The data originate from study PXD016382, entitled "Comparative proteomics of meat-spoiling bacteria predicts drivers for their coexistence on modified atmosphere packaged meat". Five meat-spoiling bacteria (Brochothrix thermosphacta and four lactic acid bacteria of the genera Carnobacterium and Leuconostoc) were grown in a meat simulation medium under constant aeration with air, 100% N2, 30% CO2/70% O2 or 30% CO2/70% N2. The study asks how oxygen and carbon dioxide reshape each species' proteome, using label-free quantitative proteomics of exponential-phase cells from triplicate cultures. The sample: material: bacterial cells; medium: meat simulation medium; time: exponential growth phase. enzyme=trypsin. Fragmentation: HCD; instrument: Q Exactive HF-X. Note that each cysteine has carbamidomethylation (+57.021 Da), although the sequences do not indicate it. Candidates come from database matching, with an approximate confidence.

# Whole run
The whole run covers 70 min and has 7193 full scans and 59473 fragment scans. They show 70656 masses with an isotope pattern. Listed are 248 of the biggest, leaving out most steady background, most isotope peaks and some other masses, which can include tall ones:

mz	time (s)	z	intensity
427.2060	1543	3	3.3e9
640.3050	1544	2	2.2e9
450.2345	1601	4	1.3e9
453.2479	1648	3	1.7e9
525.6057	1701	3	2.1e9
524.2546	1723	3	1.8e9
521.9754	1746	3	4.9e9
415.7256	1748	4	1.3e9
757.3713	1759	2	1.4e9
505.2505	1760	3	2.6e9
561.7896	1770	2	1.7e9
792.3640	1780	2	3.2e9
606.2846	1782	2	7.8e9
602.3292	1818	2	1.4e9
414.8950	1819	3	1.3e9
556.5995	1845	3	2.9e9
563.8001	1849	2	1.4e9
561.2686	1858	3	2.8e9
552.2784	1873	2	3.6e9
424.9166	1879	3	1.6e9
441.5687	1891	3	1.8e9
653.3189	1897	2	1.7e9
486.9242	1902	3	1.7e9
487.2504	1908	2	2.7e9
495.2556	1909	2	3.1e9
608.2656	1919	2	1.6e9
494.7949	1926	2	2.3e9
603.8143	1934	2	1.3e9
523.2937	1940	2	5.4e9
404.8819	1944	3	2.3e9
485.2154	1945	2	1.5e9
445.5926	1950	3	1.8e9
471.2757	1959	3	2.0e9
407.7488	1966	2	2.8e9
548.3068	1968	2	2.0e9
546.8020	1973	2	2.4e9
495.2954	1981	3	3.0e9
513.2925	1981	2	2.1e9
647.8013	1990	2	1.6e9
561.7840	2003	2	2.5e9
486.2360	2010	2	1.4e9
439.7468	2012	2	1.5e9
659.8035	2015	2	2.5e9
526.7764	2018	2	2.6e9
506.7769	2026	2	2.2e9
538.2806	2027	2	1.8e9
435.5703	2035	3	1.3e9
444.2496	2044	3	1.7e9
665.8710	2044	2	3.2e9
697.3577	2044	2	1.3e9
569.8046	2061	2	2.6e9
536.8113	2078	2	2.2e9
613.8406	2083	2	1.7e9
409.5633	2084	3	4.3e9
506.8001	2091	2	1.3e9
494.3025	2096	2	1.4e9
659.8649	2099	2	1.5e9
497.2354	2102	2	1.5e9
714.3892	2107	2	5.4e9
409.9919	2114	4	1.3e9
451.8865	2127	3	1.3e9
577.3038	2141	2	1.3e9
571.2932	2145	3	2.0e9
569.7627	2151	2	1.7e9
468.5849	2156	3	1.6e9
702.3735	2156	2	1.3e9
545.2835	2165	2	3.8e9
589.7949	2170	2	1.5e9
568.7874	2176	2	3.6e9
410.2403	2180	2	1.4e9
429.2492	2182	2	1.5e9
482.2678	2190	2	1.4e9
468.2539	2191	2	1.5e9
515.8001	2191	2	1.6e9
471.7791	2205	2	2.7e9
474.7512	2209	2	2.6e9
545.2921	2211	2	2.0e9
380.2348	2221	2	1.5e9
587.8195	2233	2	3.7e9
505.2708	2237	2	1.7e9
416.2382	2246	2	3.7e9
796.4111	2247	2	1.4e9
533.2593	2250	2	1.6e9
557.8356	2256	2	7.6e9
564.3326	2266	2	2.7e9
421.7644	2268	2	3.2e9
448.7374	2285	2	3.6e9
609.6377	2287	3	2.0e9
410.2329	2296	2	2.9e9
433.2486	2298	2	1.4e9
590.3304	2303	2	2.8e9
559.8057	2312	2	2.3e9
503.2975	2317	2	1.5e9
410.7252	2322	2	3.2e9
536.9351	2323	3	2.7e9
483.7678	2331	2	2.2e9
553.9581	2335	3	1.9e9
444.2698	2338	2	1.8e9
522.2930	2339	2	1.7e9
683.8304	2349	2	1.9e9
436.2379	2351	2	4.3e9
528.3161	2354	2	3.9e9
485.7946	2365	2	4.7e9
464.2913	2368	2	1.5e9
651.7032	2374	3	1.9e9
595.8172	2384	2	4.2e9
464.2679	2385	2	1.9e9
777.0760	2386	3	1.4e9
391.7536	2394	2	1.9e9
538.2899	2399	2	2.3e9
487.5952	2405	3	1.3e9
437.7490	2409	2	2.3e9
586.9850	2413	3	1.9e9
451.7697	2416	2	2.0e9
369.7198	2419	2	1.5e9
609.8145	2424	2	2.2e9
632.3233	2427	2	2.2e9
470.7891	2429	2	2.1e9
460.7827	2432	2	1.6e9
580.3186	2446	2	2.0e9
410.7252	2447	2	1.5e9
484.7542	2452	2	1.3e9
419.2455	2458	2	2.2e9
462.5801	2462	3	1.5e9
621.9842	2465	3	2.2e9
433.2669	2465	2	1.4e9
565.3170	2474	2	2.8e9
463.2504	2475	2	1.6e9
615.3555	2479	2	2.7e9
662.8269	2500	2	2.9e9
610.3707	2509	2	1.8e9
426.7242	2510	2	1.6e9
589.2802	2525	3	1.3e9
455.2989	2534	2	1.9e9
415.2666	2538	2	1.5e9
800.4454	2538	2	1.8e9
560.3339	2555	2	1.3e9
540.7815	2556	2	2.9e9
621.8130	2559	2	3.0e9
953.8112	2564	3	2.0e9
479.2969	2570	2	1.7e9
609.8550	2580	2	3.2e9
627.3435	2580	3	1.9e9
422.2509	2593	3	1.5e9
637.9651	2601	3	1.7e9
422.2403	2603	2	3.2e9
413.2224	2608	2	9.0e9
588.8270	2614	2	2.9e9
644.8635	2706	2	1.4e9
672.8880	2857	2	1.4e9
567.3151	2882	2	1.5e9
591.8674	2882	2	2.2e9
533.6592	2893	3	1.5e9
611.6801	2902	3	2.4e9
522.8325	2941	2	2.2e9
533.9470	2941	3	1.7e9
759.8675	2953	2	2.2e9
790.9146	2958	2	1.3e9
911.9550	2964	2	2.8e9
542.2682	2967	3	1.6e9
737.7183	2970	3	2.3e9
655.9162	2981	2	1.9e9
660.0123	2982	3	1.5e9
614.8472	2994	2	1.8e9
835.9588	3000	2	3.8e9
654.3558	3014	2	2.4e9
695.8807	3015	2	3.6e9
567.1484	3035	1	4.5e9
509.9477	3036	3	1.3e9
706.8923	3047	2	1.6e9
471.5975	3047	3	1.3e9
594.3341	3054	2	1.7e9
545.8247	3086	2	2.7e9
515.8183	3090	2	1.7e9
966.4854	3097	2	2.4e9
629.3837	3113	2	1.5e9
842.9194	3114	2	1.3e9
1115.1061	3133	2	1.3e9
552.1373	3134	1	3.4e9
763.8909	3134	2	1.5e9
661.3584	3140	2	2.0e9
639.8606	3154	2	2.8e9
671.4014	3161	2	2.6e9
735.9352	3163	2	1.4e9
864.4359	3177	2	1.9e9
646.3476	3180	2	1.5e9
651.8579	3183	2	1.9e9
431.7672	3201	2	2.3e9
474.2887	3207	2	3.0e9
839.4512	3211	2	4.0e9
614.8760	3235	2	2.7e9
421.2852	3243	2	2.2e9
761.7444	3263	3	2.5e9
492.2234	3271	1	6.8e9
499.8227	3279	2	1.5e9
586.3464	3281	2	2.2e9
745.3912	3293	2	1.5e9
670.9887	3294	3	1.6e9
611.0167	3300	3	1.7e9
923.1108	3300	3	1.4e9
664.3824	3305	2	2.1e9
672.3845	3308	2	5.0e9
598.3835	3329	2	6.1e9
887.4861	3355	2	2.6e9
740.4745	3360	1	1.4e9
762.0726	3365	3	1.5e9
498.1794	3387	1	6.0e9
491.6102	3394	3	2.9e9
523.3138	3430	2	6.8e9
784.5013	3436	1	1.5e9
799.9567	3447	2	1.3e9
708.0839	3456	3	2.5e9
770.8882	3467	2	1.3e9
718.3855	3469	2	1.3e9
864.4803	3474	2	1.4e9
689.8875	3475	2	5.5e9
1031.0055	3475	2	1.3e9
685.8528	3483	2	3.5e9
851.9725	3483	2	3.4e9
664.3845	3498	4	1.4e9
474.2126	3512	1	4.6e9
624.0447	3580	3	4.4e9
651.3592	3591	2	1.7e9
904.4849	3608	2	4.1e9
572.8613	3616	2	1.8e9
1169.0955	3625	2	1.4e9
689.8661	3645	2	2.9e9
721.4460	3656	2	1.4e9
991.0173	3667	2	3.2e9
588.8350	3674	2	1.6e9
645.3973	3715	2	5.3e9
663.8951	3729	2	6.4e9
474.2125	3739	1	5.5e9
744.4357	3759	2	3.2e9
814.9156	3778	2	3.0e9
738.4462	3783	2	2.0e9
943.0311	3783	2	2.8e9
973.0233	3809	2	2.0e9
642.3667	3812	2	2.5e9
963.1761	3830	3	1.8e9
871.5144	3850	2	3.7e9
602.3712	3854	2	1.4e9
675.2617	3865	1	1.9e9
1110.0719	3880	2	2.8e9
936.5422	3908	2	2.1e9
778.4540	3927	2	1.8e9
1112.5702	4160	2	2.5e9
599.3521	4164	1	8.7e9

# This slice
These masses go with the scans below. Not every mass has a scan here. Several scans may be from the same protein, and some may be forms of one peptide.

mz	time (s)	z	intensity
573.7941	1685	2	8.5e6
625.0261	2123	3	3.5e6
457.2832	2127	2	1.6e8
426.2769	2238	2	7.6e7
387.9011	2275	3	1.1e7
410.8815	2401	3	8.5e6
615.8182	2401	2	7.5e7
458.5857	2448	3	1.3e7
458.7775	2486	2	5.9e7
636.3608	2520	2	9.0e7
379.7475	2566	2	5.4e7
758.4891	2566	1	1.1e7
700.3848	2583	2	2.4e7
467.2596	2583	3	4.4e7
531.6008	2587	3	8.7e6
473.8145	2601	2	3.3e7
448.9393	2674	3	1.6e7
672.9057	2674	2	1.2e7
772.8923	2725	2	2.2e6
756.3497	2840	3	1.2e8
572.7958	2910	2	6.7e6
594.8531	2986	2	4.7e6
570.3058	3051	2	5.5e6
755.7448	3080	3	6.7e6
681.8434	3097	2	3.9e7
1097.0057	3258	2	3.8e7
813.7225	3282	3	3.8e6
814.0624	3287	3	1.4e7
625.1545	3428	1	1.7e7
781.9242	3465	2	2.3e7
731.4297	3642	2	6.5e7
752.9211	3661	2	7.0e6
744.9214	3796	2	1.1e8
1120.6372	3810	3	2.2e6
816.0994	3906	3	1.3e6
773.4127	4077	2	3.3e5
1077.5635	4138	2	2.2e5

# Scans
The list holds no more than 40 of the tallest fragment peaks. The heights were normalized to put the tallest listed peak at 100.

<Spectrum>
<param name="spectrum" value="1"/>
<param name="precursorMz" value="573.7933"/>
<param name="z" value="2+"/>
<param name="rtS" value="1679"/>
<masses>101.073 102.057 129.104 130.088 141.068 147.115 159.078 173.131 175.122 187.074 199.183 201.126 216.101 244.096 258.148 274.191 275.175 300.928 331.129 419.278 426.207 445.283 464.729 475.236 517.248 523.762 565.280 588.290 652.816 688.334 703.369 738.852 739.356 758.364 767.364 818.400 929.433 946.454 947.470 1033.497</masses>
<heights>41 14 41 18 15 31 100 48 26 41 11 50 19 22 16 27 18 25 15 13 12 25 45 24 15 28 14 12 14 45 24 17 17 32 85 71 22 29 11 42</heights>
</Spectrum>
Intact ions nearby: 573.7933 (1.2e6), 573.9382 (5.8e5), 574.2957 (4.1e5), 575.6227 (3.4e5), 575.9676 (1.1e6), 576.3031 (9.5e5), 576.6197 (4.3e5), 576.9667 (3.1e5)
Ions assigned:
ion	m/z
y1 +K	147.12
y2 +Q	275.18
y4 +GL	445.28
y6 +EE	703.37
y7 +D	818.40
y8 +Q	946.45
y9 +S	1033.50
y9^2	517.25
b2 +LS	201.13
y1-H2O	129.10
y1-NH3	130.09
y2-NH3	258.15
y8-NH3	929.43
y8-H2O^2	464.73
b4-H2O	426.21
a2	173.13
parent-NH3^2	565.28
internal EG-CO	159.08
internal EG	187.07
internal SQ	216.10
internal QD	244.10
internal SQD	331.13
Imm-Q	101.07
Imm-E	102.06
Sequence: LSQDEEGLQK
Reliability: confident, 99%
Protein: Putative 2-succinyl-6-hydroxy-2,4-cyclohexadiene-1-carboxylate synthase (menH, A0A7Z8CZD5)

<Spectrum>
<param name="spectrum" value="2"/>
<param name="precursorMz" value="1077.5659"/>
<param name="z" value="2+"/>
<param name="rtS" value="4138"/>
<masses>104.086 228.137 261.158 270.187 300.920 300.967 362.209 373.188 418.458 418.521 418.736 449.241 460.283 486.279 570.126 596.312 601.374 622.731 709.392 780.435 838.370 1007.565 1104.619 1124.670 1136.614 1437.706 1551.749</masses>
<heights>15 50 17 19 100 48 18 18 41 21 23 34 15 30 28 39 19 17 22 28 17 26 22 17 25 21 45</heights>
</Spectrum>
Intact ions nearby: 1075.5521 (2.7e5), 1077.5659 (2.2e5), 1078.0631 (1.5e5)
Ions assigned:
ion	m/z
y3 +SQK	362.21
y4 +S	449.24
y5 +F	596.31
y6 +L	709.39
y7 +A	780.44
y9 +NL	1007.57
y10 +E	1136.61
b3 +GLV	270.19
b5-H2O	486.28
Sequence: GLVSFVNDWENLALFSSQK
Reliability: confident, 99%
Protein: Putative 2-succinyl-6-hydroxy-2,4-cyclohexadiene-1-carboxylate synthase (menH, A0A7Z8CZD5)

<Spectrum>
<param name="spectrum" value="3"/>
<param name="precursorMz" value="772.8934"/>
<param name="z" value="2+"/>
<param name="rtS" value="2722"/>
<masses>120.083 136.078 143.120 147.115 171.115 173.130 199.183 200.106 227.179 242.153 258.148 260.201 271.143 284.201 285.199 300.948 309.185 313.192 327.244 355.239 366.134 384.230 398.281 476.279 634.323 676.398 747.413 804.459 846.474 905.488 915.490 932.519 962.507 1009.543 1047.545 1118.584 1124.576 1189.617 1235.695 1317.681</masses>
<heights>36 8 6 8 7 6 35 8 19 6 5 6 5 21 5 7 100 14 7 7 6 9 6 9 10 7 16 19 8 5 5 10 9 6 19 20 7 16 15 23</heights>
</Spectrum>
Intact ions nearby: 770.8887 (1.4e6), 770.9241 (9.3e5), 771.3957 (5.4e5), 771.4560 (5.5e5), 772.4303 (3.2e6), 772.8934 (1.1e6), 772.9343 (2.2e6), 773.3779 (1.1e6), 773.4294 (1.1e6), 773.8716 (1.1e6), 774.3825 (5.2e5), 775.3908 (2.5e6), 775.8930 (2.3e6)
Ions assigned:
ion	m/z
y1 +K	147.12
y6	634.32
y7 +L	747.41
y8 +V	846.47
y9 +Y	1009.54
y10 +D	1124.58
b2 +GL	171.12
b3 +S	258.15
a2	143.12
Imm-Y	136.08
Sequence: GLSYDYVLSQGQSK
Reliability: probable, 90%
Protein: Putative 2-succinyl-6-hydroxy-2,4-cyclohexadiene-1-carboxylate synthase (menH, A0A7Z8CZD5)
Probably mixed in: ILGAAADQGASLSEIK, 2+, precursor 772.43. Ions: b2 227.18, y2 260.20, b3 284.20, b4 355.24, y4 476.28, y6 676.40, y8 804.46, y9 932.52, y10 1047.55, y11 1118.58, y12 1189.62, y14 1317.68

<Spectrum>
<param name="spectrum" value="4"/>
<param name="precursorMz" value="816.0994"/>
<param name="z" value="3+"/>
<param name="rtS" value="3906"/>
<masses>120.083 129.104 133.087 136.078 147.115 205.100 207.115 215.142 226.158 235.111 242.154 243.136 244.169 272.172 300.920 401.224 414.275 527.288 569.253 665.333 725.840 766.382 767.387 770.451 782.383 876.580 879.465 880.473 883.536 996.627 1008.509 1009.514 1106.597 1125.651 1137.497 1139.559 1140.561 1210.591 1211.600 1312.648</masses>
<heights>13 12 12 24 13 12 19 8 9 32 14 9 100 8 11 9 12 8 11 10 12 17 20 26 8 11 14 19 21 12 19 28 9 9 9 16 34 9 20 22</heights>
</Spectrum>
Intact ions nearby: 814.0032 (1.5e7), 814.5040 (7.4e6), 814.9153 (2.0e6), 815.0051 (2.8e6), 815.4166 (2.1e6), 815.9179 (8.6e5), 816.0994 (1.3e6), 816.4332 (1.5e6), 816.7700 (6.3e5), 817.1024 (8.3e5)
Ions assigned:
ion	m/z
y1 +K	147.12
y2 +P	244.17
y4 +GI	414.28
y7 +DQL	770.45
y8 +L	883.54
y9 +L	996.63
y10 +E	1125.65
y19^2	1106.60
b2 +YA	235.11
b9	1137.50
b9^2	569.25
b12^2 +LAE	725.84
b13^2 +L	782.38
y1-H2O	129.10
y2-H2O	226.16
b17-NH3^2	1008.51
a2	207.12
internal IE-CO	215.14
internal QL	242.15
internal IE	243.14
Imm-Y	136.08
Sequence: YAIEEQCKDLAELLDQLGIPK
Reliability: probable, 90%
Protein: Putative 2-succinyl-6-hydroxy-2,4-cyclohexadiene-1-carboxylate synthase (menH, A0A7Z8CZD5)
Probably mixed in: FGITAMEITDEVFR, 2+, precursor 814.91. Ions: b2 205.10, y5 665.33, y6 766.38, y7 879.47, y9 1139.56, y10 1210.59

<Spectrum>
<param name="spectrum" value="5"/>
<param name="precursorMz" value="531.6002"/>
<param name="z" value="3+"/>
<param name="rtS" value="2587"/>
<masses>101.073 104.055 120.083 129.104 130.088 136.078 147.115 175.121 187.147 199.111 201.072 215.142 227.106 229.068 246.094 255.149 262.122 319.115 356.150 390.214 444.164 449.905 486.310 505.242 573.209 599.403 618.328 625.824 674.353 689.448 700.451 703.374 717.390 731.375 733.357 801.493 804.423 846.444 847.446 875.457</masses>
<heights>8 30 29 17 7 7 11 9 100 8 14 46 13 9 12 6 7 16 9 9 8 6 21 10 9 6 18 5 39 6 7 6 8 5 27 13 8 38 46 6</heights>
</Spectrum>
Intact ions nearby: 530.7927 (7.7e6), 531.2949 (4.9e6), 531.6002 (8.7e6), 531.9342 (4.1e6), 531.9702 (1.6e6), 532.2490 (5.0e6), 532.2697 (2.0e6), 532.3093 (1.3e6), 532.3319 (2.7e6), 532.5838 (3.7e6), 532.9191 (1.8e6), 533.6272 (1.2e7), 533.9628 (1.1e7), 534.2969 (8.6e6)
Ions assigned:
ion	m/z
y1 +K	147.12
y6	717.39
y10^2	625.82
y11^2 +P	674.35
y11^3	449.91
y12^2 +N	731.38
b2 +MN	246.09
y1-H2O	129.10
y1-NH3	130.09
b2-NH3	229.07
internal PEE	356.15
Imm-Q	101.07
Imm-M	104.06
Imm-F	120.08
Sequence: MNPEEFKEALQEK
Reliability: probable, 90%
Protein: Ribosomal RNA small subunit methyltransferase G (rsmG, A0A2R8A419)

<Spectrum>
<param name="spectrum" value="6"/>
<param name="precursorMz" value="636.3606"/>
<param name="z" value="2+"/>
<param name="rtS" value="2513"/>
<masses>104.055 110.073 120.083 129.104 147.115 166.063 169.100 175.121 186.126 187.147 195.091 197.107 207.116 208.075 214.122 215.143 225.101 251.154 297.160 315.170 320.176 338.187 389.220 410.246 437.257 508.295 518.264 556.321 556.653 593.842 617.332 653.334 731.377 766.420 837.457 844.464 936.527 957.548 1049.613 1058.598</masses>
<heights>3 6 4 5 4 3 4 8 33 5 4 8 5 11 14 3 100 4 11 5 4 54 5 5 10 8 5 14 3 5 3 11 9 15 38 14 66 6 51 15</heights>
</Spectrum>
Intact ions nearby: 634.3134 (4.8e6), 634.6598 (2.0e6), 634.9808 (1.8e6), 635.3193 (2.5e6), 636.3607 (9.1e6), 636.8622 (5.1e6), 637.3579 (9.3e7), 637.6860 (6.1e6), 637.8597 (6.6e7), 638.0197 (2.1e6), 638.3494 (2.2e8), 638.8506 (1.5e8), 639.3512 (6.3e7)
Ions assigned:
ion	m/z
y1 +K	147.12
y3 +NQ	389.22
y4 +E	518.26
y5 +V	617.33
y6 +N	731.38
y7 +L	844.46
y8 +I	957.55
y9 +T	1058.60
b2 +NV	214.12
b3 +T	315.17
y1-H2O	129.10
b3-H2O	297.16
b4-H2O	410.25
a2	186.13
Sequence: NVTILNVENQK
Reliability: confident, 99%
Protein: Malonyl CoA-acyl carrier protein transacylase (fabD, A0A2R7ZZJ1)
Probably mixed in: SHIVAITFTER, 2+, precursor 637.36. Ions: y1 175.12, b2 225.10, b3 338.19, b4 437.26, b5 508.30, y5 653.33, y6 766.42, y7 837.46, y8 936.53, y9 1049.61

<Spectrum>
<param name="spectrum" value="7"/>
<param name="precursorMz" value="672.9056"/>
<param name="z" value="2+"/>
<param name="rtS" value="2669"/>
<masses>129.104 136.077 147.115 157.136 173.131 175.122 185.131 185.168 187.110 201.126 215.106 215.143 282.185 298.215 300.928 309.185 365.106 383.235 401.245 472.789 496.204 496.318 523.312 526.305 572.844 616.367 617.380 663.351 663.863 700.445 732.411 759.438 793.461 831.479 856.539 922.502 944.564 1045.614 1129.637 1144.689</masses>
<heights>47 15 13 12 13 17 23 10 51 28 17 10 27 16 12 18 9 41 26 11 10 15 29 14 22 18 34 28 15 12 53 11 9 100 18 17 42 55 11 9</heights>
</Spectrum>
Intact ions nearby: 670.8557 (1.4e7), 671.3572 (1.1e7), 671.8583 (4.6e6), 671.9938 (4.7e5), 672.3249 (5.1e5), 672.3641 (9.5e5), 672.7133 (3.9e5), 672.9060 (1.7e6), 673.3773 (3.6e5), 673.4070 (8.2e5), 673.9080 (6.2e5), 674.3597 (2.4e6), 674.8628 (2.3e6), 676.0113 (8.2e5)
Ions assigned:
ion	m/z
y1 +R	175.12
y5	617.38
y6 +D	732.41
y7 +V	831.48
y8 +I	944.56
y8^2	472.79
y9 +T	1045.61
y9^2	523.31
y10 +V	1144.69
y10^2	572.84
y11^2 +S	616.37
b2 +LS	201.13
b4 +VT	401.25
b3-H2O	282.19
b4-H2O	383.24
b5-H2O	496.32
a2	173.13
internal SV	187.11
internal VD	215.11
internal TI	215.14
Sequence: LSVTIVDSLNKR
Reliability: confident, 99%
Protein: Ribosomal RNA small subunit methyltransferase G (rsmG, A0A2R8A419)

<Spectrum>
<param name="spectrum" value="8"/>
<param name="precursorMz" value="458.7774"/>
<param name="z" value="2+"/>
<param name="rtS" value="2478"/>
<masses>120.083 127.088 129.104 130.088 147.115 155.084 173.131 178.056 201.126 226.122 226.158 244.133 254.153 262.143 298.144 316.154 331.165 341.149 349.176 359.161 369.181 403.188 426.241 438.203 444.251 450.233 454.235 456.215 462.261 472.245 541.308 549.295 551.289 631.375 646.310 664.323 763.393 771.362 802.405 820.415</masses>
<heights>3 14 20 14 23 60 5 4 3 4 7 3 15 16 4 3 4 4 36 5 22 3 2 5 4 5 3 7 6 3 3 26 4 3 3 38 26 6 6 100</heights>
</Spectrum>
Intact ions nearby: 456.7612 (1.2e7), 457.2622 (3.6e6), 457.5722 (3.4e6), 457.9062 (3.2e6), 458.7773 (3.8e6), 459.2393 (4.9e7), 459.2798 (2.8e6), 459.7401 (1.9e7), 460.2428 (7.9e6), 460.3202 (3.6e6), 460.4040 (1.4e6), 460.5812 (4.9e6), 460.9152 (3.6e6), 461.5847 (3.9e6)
Ions assigned:
ion	m/z
y1 +K	147.12
y5	631.38
y1-NH3	130.09
b2-H2O	155.08
Sequence: ATLLLEEK
Reliability: probable, 90%
Protein: Malonyl CoA-acyl carrier protein transacylase (fabD, A0A2R7ZZJ1)

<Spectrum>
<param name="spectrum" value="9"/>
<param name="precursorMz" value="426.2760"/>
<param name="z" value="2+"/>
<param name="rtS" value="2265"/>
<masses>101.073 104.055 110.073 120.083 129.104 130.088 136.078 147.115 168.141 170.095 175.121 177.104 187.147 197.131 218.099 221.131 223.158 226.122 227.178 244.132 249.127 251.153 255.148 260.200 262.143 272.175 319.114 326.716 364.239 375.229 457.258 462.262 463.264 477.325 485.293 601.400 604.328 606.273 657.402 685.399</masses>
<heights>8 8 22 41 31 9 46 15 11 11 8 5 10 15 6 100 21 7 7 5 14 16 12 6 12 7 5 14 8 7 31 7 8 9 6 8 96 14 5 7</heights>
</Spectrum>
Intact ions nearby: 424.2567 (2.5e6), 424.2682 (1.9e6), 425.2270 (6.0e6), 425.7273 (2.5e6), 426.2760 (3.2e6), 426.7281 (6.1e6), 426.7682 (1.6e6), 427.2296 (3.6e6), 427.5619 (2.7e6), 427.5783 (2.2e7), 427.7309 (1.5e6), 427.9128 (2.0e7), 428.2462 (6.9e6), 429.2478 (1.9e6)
Ions assigned:
ion	m/z
y1 +K	147.12
y2 +D	262.14
y3 +I	375.23
y5 +IL	601.40
b2 +HI	251.15
b3 +I	364.24
b4 +L	477.33
y1-H2O	129.10
y1-NH3	130.09
y2-H2O	244.13
a2	223.16
Imm-H	110.07
Sequence: HIILIDK
Reliability: confident, 99%
Protein: Ribosomal RNA small subunit methyltransferase G (rsmG, A0A2R8A419)

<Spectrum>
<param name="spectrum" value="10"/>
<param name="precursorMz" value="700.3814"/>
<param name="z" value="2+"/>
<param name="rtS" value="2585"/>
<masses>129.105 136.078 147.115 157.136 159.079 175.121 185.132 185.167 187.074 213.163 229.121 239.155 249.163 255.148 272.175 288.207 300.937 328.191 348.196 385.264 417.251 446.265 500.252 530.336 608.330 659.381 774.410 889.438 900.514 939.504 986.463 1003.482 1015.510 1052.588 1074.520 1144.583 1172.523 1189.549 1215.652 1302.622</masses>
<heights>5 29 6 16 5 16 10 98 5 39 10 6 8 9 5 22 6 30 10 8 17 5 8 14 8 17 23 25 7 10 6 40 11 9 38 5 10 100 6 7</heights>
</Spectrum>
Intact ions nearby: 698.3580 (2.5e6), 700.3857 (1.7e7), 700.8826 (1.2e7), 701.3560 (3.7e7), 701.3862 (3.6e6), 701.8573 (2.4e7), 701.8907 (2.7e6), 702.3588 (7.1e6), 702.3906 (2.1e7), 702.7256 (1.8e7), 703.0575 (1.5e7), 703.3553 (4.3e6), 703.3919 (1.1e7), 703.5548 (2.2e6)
Ions assigned:
ion	m/z
y1 +R	175.12
y2 +P	272.18
y3 +L	385.26
y7	900.51
y9 +ED	1144.58
b4	500.25
b8	1015.51
y2-NH3	255.15
b2-NH3	239.16
Sequence: VREDIICELPR
Reliability: probable, 90%
Protein: Ribosomal RNA small subunit methyltransferase G (rsmG, A0A2R8A419)
Probably mixed in: VLDANDDEIELR, 2+, precursor 701.35. Ions: b2 213.16, y2 288.21, b3 328.19, y3 417.25, y4 530.34, y5 659.38, y6 774.41, y7 889.44, y8 1003.48, y9 1074.52, y10 1189.55

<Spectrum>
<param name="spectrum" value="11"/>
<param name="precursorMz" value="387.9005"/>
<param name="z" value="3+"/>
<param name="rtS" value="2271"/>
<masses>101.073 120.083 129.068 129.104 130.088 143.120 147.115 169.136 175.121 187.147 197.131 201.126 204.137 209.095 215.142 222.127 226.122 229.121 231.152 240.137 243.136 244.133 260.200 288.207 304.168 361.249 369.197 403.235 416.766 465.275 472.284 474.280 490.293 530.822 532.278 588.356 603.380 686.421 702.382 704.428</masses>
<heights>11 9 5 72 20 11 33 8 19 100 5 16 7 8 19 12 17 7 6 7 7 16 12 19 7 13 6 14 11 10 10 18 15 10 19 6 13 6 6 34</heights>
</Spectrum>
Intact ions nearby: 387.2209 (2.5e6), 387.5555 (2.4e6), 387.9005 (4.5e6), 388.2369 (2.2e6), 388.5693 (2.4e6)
Ions assigned:
ion	m/z
y1 +K	147.12
y2 +L	260.20
y3 +T	361.25
y4 +E	490.29
y5 +I	603.38
y6 +T	704.43
y7^2 +K	416.77
y8^2 +D	474.28
y9^2 +L	530.82
b2 +TL	215.14
y1-H2O	129.10
y1-NH3	130.09
y4-H2O	472.28
y6-H2O	686.42
y8-H2O^2	465.28
b2-H2O	197.13
a2	187.15
internal LD-CO	201.13
internal LD	229.12
internal IE	243.14
internal DK	244.13
Sequence: TLDKTIETLK
Reliability: confident, 99%
Protein: Malonyl CoA-acyl carrier protein transacylase (fabD, A0A2R7ZZJ1)

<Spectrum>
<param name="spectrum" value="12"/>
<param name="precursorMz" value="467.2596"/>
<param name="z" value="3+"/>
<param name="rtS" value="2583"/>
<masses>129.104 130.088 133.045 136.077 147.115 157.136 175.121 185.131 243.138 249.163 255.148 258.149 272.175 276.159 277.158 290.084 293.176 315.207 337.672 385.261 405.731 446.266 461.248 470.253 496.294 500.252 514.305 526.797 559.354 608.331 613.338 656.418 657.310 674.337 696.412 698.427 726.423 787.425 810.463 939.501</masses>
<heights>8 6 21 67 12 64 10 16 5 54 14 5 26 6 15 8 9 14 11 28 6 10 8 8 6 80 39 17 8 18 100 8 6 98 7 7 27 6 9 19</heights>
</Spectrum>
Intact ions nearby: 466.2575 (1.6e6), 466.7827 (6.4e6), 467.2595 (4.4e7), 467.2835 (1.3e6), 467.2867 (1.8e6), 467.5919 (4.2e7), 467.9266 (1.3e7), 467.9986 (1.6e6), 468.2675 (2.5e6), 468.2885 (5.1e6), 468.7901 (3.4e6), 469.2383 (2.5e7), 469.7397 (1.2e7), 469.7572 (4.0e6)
Same neutral mass as scan 10, in a different charge state and at about the same time. Recurring here: that scan's b4, y1, y2 and y3.
Ions assigned:
ion	m/z
y1 +R	175.12
y2 +P	272.18
y3 +L	385.26
y4 +E	514.31
y5 +C	674.34
y5^2	337.67
y6 +I	787.43
b4	500.25
b5 +I	613.34
b6 +I	726.42
y2-NH3	255.15
y4-H2O	496.29
y5-NH3	657.31
a6	698.43
parent-H2O^3	461.25
internal EL	243.14
internal CE	290.08
Imm-C(cam)	133.05
Sequence: VREDIICELPR
Reliability: probable, 90%
Protein: Ribosomal RNA small subunit methyltransferase G (rsmG, A0A2R8A419)
Probably mixed in: ALYIENHLGIEK, 3+, precursor 467.26. Ions: y1 147.12, b2 185.13, y2 276.16, y4 446.27, y5 559.35, y6 696.41, y8 939.50

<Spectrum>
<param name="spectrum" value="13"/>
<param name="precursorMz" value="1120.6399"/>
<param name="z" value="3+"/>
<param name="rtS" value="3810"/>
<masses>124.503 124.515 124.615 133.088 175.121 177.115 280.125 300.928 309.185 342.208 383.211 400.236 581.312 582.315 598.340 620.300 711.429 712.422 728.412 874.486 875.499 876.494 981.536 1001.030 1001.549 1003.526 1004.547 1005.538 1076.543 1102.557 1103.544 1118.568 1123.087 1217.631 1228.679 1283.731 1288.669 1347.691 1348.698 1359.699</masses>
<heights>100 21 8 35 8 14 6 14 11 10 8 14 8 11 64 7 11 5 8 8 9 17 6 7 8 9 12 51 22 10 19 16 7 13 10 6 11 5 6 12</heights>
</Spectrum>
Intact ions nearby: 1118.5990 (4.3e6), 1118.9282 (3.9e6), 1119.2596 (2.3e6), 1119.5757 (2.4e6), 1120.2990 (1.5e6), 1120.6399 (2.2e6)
Ions assigned: no ion series assigned
Sequence: unassigned

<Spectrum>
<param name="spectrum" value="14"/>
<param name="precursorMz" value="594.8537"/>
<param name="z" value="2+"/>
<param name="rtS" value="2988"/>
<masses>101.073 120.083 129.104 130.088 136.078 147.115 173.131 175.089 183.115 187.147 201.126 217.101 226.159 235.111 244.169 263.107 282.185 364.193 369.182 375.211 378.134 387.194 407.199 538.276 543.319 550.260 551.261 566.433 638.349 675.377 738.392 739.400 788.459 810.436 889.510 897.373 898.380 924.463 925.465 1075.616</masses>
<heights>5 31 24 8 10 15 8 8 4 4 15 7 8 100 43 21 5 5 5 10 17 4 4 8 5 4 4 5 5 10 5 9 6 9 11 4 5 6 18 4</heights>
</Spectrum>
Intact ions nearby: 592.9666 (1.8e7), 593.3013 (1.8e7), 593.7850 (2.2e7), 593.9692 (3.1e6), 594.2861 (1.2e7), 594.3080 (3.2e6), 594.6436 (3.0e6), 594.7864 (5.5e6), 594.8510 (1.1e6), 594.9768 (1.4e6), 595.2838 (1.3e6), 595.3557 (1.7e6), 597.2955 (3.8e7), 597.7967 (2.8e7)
Relative to scan 7, this peptide measures about 156.10 Da lighter. The peaks in common include scan 7's b2. Shifted by that mass: scan 7's y7 to 675.38 (y6 here), y8 to 788.46 (y7 here), y9 to 889.51 (y8 here).
Ions assigned:
ion	m/z
y1 +K	147.12
y6	675.38
y7 +I	788.46
y8 +T	889.51
y10 +SV	1075.62
b2 +LS	201.13
y1-H2O	129.10
y1-NH3	130.09
b2-H2O	183.12
b3-H2O	282.19
a2	173.13
Sequence: LSVTIVDSLNK
Reliability: confident, 99%
Protein: Ribosomal RNA small subunit methyltransferase G (rsmG, A0A2R8A419)
Probably mixed in: DFDATVYMPK, 2+, precursor 593.78. Ions: y2 244.17, b2 263.11, y3 375.21, b3 378.13, y4 538.28, y6 738.39, y8 924.46

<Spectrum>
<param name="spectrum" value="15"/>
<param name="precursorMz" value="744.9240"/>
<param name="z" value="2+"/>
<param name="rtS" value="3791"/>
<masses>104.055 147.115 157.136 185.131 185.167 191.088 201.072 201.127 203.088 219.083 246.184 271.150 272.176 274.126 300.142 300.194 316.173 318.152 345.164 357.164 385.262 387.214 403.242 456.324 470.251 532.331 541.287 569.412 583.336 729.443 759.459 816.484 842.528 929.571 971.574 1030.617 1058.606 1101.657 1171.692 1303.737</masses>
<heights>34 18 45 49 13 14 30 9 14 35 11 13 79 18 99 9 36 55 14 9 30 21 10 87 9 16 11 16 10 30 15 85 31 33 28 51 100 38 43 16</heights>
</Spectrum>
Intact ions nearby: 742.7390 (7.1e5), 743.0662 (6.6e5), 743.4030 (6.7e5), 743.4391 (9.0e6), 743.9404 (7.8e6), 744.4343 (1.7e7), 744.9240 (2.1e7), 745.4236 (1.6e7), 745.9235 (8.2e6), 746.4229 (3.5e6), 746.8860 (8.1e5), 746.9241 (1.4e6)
Ions assigned:
ion	m/z
y1 +K	147.12
y2 +V	246.18
y4 +PL	456.32
y5 +L	569.41
y6 +C	729.44
y7 +L	842.53
y8 +E	971.57
y9 +S	1058.61
y10 +L	1171.69
b2 +MS	219.08
b3 +V	318.15
b2-H2O	201.07
b3-H2O	300.14
a2	191.09
internal LS	201.13
internal LC	274.13
internal SVL	300.19
Imm-M	104.06
Sequence: MSVLSELCLPLVK
Reliability: confident, 99%
Protein: Ribosomal RNA small subunit methyltransferase G (rsmG, A0A2R8A419)
Probably mixed in: AIMAATLGNLFIPR, 2+, precursor 744.43. Ions: b2 185.13, y2 272.18, b3 316.17, y3 385.26, b4 387.21, y4 532.33, y6 759.46, y7 816.48, y8 929.57, y9 1030.62, y10 1101.66, y12 1303.74

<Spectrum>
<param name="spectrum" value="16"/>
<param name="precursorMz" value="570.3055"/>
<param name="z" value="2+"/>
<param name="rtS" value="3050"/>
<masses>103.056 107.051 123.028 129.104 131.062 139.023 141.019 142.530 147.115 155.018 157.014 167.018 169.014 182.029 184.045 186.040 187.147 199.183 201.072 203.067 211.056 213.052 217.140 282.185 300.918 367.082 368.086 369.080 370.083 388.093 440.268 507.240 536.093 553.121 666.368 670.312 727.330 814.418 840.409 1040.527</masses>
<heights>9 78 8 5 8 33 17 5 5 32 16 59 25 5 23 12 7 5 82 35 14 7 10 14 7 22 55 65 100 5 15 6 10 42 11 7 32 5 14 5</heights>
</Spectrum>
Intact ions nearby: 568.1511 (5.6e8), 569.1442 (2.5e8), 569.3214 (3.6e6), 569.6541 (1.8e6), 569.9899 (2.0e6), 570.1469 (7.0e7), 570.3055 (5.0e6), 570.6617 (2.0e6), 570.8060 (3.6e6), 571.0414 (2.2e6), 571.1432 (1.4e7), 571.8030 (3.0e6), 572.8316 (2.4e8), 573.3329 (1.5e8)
Ions assigned:
ion	m/z
y5	507.24
y7 +GY	727.33
y8 +L	840.41
y10 +SL	1040.53
b3-H2O	282.19
Sequence: VSLLGYSMGGR
Reliability: probable, 90%
Protein: Putative 2-succinyl-6-hydroxy-2,4-cyclohexadiene-1-carboxylate synthase (menH, A0A7Z8CZD5)

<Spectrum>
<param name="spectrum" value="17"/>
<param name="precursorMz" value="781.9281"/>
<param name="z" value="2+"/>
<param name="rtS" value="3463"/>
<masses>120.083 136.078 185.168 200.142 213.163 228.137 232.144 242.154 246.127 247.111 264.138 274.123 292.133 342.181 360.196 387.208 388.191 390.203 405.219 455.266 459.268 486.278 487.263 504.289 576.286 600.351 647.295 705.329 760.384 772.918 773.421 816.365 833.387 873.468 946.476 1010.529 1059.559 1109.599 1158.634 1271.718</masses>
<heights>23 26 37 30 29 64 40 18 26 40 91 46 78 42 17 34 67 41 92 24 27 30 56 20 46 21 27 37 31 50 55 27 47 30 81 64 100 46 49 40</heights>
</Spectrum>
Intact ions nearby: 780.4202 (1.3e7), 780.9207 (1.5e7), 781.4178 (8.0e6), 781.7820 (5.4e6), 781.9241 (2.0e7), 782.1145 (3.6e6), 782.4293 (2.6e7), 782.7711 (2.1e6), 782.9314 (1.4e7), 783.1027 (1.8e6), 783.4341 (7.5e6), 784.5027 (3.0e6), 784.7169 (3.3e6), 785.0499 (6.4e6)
Ions assigned:
ion	m/z
y3 +NEK	390.20
y4 +W	576.29
y5 +E	705.33
y6 +Q	833.39
y7 +L	946.48
y8 +L	1059.56
y9 +V	1158.63
y10 +L	1271.72
b2 +QY	292.13
b3 +L	405.22
b4 +V	504.29
y6-NH3	816.37
b2-H2O	274.12
b3-H2O	387.21
b3-NH3	388.19
b4-H2O	486.28
b4-NH3	487.26
b5-NH3	600.35
a2	264.14
parent-H2O^2	772.92
internal LV-CO	185.17
internal LV	213.16
internal LQ	242.15
Imm-Y	136.08
parent-H2O^2 isotope	773.42
Sequence: QYLVLLQEWNEK
Reliability: confident, 99%
Protein: Ribosomal RNA small subunit methyltransferase G (rsmG, A0A2R8A419)

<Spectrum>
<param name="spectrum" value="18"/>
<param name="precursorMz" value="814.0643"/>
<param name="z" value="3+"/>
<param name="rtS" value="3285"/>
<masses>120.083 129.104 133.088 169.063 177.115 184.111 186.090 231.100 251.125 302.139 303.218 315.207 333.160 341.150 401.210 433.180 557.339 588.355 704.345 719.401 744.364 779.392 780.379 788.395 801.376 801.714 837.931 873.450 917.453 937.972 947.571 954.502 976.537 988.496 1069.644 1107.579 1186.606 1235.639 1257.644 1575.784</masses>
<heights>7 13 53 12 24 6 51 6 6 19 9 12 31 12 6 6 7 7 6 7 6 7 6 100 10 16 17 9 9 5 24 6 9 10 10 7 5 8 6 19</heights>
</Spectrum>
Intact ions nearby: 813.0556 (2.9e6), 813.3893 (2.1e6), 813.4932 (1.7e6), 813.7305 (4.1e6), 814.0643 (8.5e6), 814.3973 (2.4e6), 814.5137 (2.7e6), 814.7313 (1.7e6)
Ions assigned:
ion	m/z
y2 +RK	303.22
y5 +GLD	588.36
y6 +M	719.40
y9 +SAV	976.54
y10 +M	1107.58
y12 +GA	1235.64
y14^2 +GD	704.35
y16 +PA	1575.78
y16^2	788.40
y17^2 +V	837.93
y18^2 +A	873.45
y19^2 +E	937.97
y20^2 +T	988.50
b2 +GQ	186.09
b3 +F	333.16
y1-H2O	129.10
y16-H2O^2	779.39
b2-NH3	169.06
internal TE	231.10
internal TEA	302.14
internal PAGD	341.15
internal TEAV	401.21
internal MTEA	433.18
Imm-F	120.08
Sequence: GQFMTEAVPAGDGAMSAVMGLDRK selected as M+1
Reliability: confident, 99%
Protein: Malonyl CoA-acyl carrier protein transacylase (fabD, A0A2R7ZZJ1)

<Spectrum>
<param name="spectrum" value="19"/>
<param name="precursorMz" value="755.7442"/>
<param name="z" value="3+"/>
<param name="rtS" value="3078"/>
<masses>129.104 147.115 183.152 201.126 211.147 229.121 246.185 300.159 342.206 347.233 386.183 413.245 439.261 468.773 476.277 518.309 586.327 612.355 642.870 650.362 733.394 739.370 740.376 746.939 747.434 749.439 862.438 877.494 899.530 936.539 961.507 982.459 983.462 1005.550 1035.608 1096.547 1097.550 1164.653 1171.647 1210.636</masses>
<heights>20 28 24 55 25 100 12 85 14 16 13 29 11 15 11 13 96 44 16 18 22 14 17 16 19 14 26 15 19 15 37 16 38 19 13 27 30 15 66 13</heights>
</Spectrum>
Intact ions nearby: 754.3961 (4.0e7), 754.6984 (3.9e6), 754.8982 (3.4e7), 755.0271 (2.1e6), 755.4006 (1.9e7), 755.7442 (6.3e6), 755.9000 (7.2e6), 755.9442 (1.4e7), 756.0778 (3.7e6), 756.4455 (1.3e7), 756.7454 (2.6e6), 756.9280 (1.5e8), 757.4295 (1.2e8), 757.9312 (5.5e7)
Ions assigned:
ion	m/z
y1 +K	147.12
y6	650.36
y8 +QV	877.49
y9 +Q	1005.55
y2-NH3	201.13
b2-NH3	211.15
b4-NH3	439.26
Sequence: VKEVTVSSTNDVQQVMTSLAK selected as M+1
Reliability: possible, 60%
Protein: ABC transporter substrate-binding protein (CKN69_12785, A0A7Z8CX31), if the peptide is right

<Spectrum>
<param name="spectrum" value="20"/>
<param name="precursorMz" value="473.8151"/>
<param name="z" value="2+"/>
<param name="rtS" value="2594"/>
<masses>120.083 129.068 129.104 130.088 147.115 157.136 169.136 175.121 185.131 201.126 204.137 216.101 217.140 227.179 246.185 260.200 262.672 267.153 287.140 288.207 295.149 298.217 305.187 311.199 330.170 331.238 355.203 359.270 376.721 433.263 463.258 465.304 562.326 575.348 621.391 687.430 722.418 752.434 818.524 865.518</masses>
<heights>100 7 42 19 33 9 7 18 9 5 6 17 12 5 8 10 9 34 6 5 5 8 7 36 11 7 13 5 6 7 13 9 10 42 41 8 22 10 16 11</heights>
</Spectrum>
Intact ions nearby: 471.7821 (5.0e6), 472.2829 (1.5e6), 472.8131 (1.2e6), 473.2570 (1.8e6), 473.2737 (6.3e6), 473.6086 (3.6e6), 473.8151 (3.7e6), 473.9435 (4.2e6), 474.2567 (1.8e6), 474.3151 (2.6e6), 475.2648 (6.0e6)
Ions assigned:
ion	m/z
y1 +K	147.12
y2 +L	260.20
y3 +A	331.24
y8	818.52
b7	687.43
y1-H2O	129.10
y1-NH3	130.09
parent-NH3^2	465.30
internal IAL	298.22
Imm-F	120.08
Sequence: KGGLFIALK
Reliability: confident, 99%
Protein: Ribosomal RNA small subunit methyltransferase G (rsmG, A0A2R8A419)

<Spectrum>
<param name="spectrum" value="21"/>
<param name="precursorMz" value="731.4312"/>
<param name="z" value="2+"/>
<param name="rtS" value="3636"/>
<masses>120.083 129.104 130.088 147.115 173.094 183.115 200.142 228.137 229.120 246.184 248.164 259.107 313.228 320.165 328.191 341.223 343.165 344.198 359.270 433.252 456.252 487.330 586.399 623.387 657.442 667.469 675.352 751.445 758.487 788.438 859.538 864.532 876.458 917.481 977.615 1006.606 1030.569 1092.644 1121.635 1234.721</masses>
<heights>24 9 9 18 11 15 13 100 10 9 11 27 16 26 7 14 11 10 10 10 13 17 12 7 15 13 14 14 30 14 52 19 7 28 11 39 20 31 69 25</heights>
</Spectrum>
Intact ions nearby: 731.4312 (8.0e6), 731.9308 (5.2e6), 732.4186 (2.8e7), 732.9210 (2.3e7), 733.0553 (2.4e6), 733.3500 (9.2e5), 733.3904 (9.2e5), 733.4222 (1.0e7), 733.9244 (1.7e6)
Ions assigned:
ion	m/z
y1 +K	147.12
y2 +V	246.18
y3 +L	359.27
y4 +Q	487.33
y5 +V	586.40
y6 +A	657.44
y7 +T	758.49
y8 +T	859.54
y9 +F	1006.61
y10 +D	1121.64
y11 +L	1234.72
b3 +AGV	228.14
b4 +L	341.22
b5 +D	456.25
b9	876.46
y1-H2O	129.10
y1-NH3	130.09
a3	200.14
a4	313.23
internal TA	173.09
internal LD	229.12
internal VLD	328.19
Imm-F	120.08
Sequence: AGVLDFTTAVQLVK
Reliability: confident, 99%
Protein: Malonyl CoA-acyl carrier protein transacylase (fabD, A0A2R7ZZJ1)
Probably mixed in: SGNIDLIQYLVTK, 2+, precursor 732.42. Ions: y2 248.16, b3 259.11, y5 623.39, y6 751.45, y7 864.53, y8 977.62, y9 1092.64

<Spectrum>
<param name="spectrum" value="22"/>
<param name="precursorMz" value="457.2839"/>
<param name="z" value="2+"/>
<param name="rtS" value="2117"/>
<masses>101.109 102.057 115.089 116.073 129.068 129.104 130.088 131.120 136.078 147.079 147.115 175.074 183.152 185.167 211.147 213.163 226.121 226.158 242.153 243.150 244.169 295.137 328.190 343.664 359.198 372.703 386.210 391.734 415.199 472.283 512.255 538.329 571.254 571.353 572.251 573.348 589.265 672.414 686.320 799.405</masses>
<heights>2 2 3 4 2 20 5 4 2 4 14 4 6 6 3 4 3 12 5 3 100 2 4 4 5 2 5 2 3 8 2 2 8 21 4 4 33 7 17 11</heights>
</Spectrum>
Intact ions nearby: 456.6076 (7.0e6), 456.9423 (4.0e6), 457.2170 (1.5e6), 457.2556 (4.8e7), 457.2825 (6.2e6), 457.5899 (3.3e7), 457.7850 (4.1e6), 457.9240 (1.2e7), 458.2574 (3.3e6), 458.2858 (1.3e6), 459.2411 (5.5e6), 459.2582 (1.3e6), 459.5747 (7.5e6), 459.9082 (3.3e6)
Ions assigned:
ion	m/z
y1 +K	147.12
y7	672.41
b2 +IQ	242.15
y1-NH3	130.09
y7-NH3^2	328.19
Sequence: IQVNGLAAK
Reliability: probable, 85%
Protein: RQC P-site tRNA stabilizing factor (rqcP, A0A2R8A3D1)

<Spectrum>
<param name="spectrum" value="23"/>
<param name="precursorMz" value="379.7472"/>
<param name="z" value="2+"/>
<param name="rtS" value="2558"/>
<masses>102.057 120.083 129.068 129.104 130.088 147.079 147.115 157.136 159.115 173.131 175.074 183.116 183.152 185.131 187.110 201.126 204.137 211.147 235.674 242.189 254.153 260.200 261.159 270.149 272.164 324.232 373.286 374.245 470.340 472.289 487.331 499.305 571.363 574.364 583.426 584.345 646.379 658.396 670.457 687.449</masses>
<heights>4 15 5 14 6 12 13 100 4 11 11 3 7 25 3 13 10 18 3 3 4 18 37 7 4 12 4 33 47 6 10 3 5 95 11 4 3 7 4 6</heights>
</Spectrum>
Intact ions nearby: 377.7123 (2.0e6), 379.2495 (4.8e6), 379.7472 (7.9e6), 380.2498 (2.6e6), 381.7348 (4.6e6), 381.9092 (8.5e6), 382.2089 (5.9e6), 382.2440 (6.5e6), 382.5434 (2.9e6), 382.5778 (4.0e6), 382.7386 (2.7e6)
Ions assigned:
ion	m/z
y1 +K	147.12
y2 +G	204.14
y3 +G	261.16
y4 +L	374.25
y5 +L	487.33
y6 +S	574.36
y7 +L	687.45
b2 +AL	185.13
b3 +S	272.16
y1-H2O	129.10
y1-NH3	130.09
y2-NH3	187.11
b3-H2O	254.15
a2	157.14
internal LS-CO	173.13
internal LS-H2O	183.12
internal LS	201.13
Sequence: ALSLLGGK
Reliability: confident, 99%
Protein: Ribosomal RNA small subunit methyltransferase G (rsmG, A0A2R8A419)

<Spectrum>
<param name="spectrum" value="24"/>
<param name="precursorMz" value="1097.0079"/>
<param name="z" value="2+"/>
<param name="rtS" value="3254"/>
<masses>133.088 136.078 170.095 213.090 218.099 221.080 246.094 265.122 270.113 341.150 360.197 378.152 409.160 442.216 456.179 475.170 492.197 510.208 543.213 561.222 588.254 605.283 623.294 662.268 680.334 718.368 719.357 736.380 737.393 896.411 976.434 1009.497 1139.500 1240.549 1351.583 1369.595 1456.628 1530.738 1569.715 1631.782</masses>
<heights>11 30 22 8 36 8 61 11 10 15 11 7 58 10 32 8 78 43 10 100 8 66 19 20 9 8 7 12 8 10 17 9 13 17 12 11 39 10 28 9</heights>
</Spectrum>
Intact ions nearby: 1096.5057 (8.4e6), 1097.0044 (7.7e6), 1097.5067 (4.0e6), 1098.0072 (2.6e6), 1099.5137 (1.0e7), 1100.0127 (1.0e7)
Ions assigned:
ion	m/z
y2 +DS	221.08
y6	561.22
y7 +T	662.27
y10 +KAD	976.43
y11 +Y	1139.50
y12 +T	1240.55
y13 +E	1369.60
y14 +S	1456.63
y15 +I	1569.72
b2 +NM	246.09
b3 +Y	409.16
b4 +T	510.21
b5 +I	623.29
b6 +I	736.38
b13	1530.74
b14 +T	1631.78
y6-H2O	543.21
y13-H2O	1351.58
b4-H2O	492.20
b5-H2O	605.28
b6-H2O	718.37
b6-NH3	719.36
a2	218.10
internal PD	213.09
internal YT	265.12
internal PDG	270.11
internal PDGA	341.15
internal PDGAD	456.18
Imm-Y	136.08
Sequence: NMYTIISETYKADTPDGADS selected as M+1
Reliability: confident, 99%
Protein: RQC P-site tRNA stabilizing factor (rqcP, A0A2R8A3D1)

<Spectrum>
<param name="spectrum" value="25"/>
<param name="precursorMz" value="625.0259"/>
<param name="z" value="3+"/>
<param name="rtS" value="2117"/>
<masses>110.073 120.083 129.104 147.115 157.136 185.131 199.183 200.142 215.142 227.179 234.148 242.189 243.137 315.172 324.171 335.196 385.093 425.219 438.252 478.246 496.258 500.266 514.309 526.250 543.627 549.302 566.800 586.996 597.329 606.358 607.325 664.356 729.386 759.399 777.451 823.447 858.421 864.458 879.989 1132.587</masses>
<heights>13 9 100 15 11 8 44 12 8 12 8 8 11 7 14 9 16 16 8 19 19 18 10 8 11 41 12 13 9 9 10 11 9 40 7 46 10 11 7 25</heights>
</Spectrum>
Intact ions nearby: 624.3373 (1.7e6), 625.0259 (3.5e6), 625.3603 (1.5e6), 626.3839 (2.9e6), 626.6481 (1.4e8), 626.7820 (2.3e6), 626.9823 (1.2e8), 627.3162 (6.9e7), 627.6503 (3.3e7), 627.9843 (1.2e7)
Ions assigned:
ion	m/z
y1 +K	147.12
y2 +S	234.15
y3 +T	335.20
y6 +SIE	664.36
y7 +L	777.45
y10 +PEE	1132.59
y10^2	566.80
y14^2	759.40
y15^2 +K	823.45
y15^3	549.30
y16^2 +L	879.99
y16^3	587.00
b2 +IL	227.18
y1-H2O	129.10
y6-NH3^2	324.17
a2	199.18
internal KGE	315.17
Sequence: ILKGEAKPEELSIETSK selected as M+1
Reliability: confident, 99%
Protein: ABC transporter substrate-binding protein (CKN69_12785, A0A7Z8CX31)

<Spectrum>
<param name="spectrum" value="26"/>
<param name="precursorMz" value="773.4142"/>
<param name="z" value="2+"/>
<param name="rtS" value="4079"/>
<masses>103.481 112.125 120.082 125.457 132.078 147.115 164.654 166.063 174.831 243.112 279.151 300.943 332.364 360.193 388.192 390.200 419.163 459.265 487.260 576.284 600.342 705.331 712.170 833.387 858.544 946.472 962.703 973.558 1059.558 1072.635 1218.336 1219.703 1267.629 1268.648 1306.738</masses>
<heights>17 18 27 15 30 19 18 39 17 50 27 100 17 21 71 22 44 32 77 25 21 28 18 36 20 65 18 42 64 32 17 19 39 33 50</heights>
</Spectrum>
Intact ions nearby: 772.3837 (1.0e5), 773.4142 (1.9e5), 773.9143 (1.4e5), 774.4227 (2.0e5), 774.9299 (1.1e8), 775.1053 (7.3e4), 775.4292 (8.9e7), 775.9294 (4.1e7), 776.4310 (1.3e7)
Compared with scan 17, the neutral mass is about 17.03 Da lighter. Recurring here: scan 17's y3, y4, y5, y6, y7 and y8. Moved by the same mass: that scan's b3 to 388.19, b4 to 487.26.
Ions assigned:
ion	m/z
y1 +K	147.12
y3 +NE	390.20
y4 +W	576.28
y5 +E	705.33
y6 +Q	833.39
y7 +L	946.47
y8 +L	1059.56
b3 +(pyro)-QYL	388.19
b4 +V	487.26
b5 +L	600.34
a3	360.19
a4	459.27
Sequence: (pyro)-QYLVLLQEWNEK
Reliability: confident, 99%
Protein: Ribosomal RNA small subunit methyltransferase G (rsmG, A0A2R8A419)

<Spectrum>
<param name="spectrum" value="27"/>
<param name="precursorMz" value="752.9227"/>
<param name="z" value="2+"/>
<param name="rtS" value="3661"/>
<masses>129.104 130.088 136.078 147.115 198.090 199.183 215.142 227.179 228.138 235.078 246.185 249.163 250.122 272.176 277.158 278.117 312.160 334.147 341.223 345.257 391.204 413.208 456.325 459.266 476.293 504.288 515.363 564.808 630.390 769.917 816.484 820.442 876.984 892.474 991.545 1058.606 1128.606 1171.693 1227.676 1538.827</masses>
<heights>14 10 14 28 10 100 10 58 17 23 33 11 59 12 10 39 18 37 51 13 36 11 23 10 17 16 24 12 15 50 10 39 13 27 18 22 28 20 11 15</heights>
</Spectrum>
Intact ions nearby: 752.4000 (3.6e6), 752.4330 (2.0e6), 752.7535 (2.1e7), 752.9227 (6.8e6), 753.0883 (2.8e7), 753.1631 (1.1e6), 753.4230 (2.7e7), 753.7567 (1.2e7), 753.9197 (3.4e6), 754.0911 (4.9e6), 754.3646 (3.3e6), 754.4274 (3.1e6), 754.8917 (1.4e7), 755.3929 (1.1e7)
Relative to scan 15, the neutral mass is about 16.00 Da heavier. Shared peaks include that scan's y1, y2, y4, y9 and y10. Shifted by that mass: scan 15's b2 to 235.08, b3 to 334.15.
Ions assigned:
ion	m/z
y1 +K	147.12
y2 +V	246.19
y4 +PL	456.33
y9	1058.61
y10 +L	1171.69
b2 +M(ox)S	235.08
b3 +V	334.15
y1-H2O	129.10
y1-NH3	130.09
Sequence: M(ox)SVLSELCLPLVK
Reliability: confident, 99%
Protein: Ribosomal RNA small subunit methyltransferase G (rsmG, A0A2R8A419)

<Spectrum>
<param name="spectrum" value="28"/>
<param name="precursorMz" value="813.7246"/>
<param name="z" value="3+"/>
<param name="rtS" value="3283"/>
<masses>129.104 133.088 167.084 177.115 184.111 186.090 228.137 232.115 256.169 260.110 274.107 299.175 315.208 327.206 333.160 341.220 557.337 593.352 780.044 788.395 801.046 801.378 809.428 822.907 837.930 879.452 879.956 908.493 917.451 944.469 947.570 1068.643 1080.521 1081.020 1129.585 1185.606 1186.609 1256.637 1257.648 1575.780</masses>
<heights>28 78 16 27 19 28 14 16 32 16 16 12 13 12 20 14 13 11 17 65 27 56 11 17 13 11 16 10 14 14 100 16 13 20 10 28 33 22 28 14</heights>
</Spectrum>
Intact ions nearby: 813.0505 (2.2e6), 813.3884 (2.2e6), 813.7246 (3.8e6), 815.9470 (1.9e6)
Ions assigned:
ion	m/z
y16	1575.78
y16^2	788.40
y17^2 +V	837.93
b2 +GQ	186.09
b3 +F	333.16
y1-H2O	129.10
Sequence: GQFMTEAVPAGDGAMSAVMGLDRK
Reliability: possible, 60%
Protein: Malonyl CoA-acyl carrier protein transacylase (fabD, A0A2R7ZZJ1), if the peptide is right
Probably mixed in: VGVIAGGYVTDGFITR, 2+, precursor 812.95. Ions: b3 256.17, y5 593.35, y7 809.43, y8 908.49, y11 1185.61, y12 1256.64

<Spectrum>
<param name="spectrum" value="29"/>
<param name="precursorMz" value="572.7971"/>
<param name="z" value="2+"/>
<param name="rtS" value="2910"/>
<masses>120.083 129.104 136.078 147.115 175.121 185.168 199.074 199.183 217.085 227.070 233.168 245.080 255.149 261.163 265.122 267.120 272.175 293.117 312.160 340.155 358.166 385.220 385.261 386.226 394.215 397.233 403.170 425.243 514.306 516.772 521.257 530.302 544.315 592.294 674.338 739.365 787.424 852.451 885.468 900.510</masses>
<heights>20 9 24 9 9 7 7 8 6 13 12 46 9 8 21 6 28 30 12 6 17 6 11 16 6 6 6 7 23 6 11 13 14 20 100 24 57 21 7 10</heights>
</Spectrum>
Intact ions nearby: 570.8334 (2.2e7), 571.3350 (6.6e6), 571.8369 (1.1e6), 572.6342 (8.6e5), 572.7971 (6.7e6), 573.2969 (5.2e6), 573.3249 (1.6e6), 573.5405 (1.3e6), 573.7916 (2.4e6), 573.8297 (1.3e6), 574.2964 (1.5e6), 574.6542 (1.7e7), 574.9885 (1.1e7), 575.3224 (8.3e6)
Compared with scan 10, the neutral mass is about 255.17 Da lighter. Shared peaks include that scan's y1, y2, y3 and y7. Shifted by that mass: that scan's b4 to 245.08 (b2 here).
Ions assigned:
ion	m/z
y1 +R	175.12
y2 +P	272.18
y3 +L	385.26
y4 +E	514.31
y5 +C	674.34
y6 +I	787.42
y6^2	394.22
y7 +I	900.51
b2 +ED	245.08
b3 +I	358.17
y2-NH3	255.15
b2-H2O	227.07
b3-H2O	340.16
a2	217.09
internal ICE	403.17
Sequence: EDIICELPR
Reliability: confident, 99%
Protein: Ribosomal RNA small subunit methyltransferase G (rsmG, A0A2R8A419)

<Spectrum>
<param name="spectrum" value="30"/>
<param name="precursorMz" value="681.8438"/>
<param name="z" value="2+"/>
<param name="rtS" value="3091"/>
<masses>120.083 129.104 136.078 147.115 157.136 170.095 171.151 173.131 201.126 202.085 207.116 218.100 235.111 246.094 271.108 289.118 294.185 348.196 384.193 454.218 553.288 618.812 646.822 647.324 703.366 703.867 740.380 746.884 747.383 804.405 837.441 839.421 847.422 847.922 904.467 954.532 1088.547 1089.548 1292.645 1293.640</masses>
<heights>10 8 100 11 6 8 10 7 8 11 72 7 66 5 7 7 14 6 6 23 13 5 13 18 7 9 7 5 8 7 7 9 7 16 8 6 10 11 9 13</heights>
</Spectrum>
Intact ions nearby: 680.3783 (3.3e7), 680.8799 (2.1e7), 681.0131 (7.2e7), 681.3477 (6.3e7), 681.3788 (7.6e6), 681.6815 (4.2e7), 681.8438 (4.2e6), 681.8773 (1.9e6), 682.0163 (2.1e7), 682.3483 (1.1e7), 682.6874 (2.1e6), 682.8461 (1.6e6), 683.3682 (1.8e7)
Ions assigned:
ion	m/z
y1 +K	147.12
y6	740.38
y8 +TI	954.53
b2 +NM	246.09
a2	218.10
Imm-Y	136.08
Sequence: NMYTIISETYK
Reliability: probable, 90%
Protein: RQC P-site tRNA stabilizing factor (rqcP, A0A2R8A3D1)

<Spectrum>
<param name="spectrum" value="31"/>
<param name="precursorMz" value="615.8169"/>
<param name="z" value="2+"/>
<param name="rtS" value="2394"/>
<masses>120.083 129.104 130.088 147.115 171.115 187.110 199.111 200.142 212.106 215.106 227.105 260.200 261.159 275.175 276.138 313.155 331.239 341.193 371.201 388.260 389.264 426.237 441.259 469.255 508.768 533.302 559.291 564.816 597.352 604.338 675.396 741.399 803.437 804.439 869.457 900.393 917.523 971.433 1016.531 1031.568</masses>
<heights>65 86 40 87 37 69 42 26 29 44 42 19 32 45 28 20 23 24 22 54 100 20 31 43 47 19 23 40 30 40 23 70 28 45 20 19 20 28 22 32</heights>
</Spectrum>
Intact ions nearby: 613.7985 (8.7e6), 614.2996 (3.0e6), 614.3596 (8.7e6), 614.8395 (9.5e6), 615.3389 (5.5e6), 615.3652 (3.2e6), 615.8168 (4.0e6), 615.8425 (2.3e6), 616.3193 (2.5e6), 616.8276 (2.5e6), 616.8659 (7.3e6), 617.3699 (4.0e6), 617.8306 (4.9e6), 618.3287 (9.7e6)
Ions assigned:
ion	m/z
y1 +K	147.12
y2 +L	260.20
y3 +A	331.24
y5 +SD	533.30
y6 +A	604.34
y7 +H	741.40
y7^2	371.20
y8 +Q	869.46
y9 +F	1016.53
y9^2	508.77
b2 +DV	215.11
b8	900.39
b9 +A	971.43
y1-H2O	129.10
y1-NH3	130.09
a2	187.11
internal FQ	276.14
Imm-F	120.08
Sequence: DVFQHASDALK
Reliability: confident, 99%
Protein: Malonyl CoA-acyl carrier protein transacylase (fabD, A0A2R7ZZJ1)

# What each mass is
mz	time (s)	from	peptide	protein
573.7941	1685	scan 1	LSQDEEGLQK	menH
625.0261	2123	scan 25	ILKGEAKPEELSIETSK selected as M+1	ABC transporter substrate-binding protein (A0A7Z8CX31)
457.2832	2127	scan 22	IQVNGLAAK	rqcP
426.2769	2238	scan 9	HIILIDK	rsmG
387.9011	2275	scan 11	TLDKTIETLK	fabD
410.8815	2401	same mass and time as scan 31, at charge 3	DVFQHASDALK	fabD
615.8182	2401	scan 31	DVFQHASDALK	fabD
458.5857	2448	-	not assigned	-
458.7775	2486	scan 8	ATLLLEEK	fabD
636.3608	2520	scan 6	NVTILNVENQK	fabD
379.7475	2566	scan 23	ALSLLGGK	rsmG
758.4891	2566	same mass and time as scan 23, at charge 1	ALSLLGGK	rsmG
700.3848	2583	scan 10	VREDIICELPR	rsmG
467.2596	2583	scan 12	VREDIICELPR	rsmG
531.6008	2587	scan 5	MNPEEFKEALQEK	rsmG
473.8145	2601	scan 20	KGGLFIALK	rsmG
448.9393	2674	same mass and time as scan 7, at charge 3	LSVTIVDSLNKR	rsmG
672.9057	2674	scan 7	LSVTIVDSLNKR	rsmG
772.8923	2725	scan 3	GLSYDYVLSQGQSK	menH
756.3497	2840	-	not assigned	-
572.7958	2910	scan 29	EDIICELPR	rsmG
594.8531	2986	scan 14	LSVTIVDSLNK	rsmG
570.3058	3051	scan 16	VSLLGYSMGGR	menH
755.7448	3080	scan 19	VKEVTVSSTNDVQQVMTSLAK selected as M+1 (uncertain)	ABC transporter substrate-binding protein (A0A7Z8CX31), if the peptide is right
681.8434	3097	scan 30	NMYTIISETYK	rqcP
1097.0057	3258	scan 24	NMYTIISETYKADTPDGADS selected as M+1	rqcP
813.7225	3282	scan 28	GQFMTEAVPAGDGAMSAVMGLDRK (uncertain)	fabD, if the peptide is right
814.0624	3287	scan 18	GQFMTEAVPAGDGAMSAVMGLDRK selected as M+1	fabD
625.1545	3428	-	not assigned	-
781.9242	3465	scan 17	QYLVLLQEWNEK	rsmG
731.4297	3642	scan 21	AGVLDFTTAVQLVK	fabD
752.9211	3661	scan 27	M(ox)SVLSELCLPLVK	rsmG
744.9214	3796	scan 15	MSVLSELCLPLVK	rsmG
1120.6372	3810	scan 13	not assigned	-
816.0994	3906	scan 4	YAIEEQCKDLAELLDQLGIPK	menH
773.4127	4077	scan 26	(pyro)-QYLVLLQEWNEK	rsmG
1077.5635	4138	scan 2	GLVSFVNDWENLALFSSQK	menH

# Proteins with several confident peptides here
- Scans 1, 2, 3, 4 and 16: 5 peptides of Putative 2-succinyl-6-hydroxy-2,4-cyclohexadiene-1-carboxylate synthase (menH, A0A7Z8CZD5). These scans cover residues 9-22, 70-101, 150-168 and 183-192 of its 272 residues.
- Scans 5, 7, 9, 10, 12, 14, 15, 17, 20, 23, 26, 27 and 29: 10 peptides of Ribosomal RNA small subunit methyltransferase G (rsmG, A0A2R8A419). These scans cover residues 1-13, 27-38, 95-106, 153-174, 188-206 and 212-218 of its 238 residues.
- Scans 6, 8, 11, 18, 21 and 31: 6 peptides of Malonyl CoA-acyl carrier protein transacylase (fabD, A0A2R7ZZJ1). These scans cover residues 30-40, 99-112, 115-138, 176-183 and 288-308 of its 312 residues. Scan 28 may belong here too.
- Scans 22, 24 and 30: 3 peptides of RQC P-site tRNA stabilizing factor (rqcP, A0A2R8A3D1). These scans cover residues 28-36 and 74-93 of its 93 residues.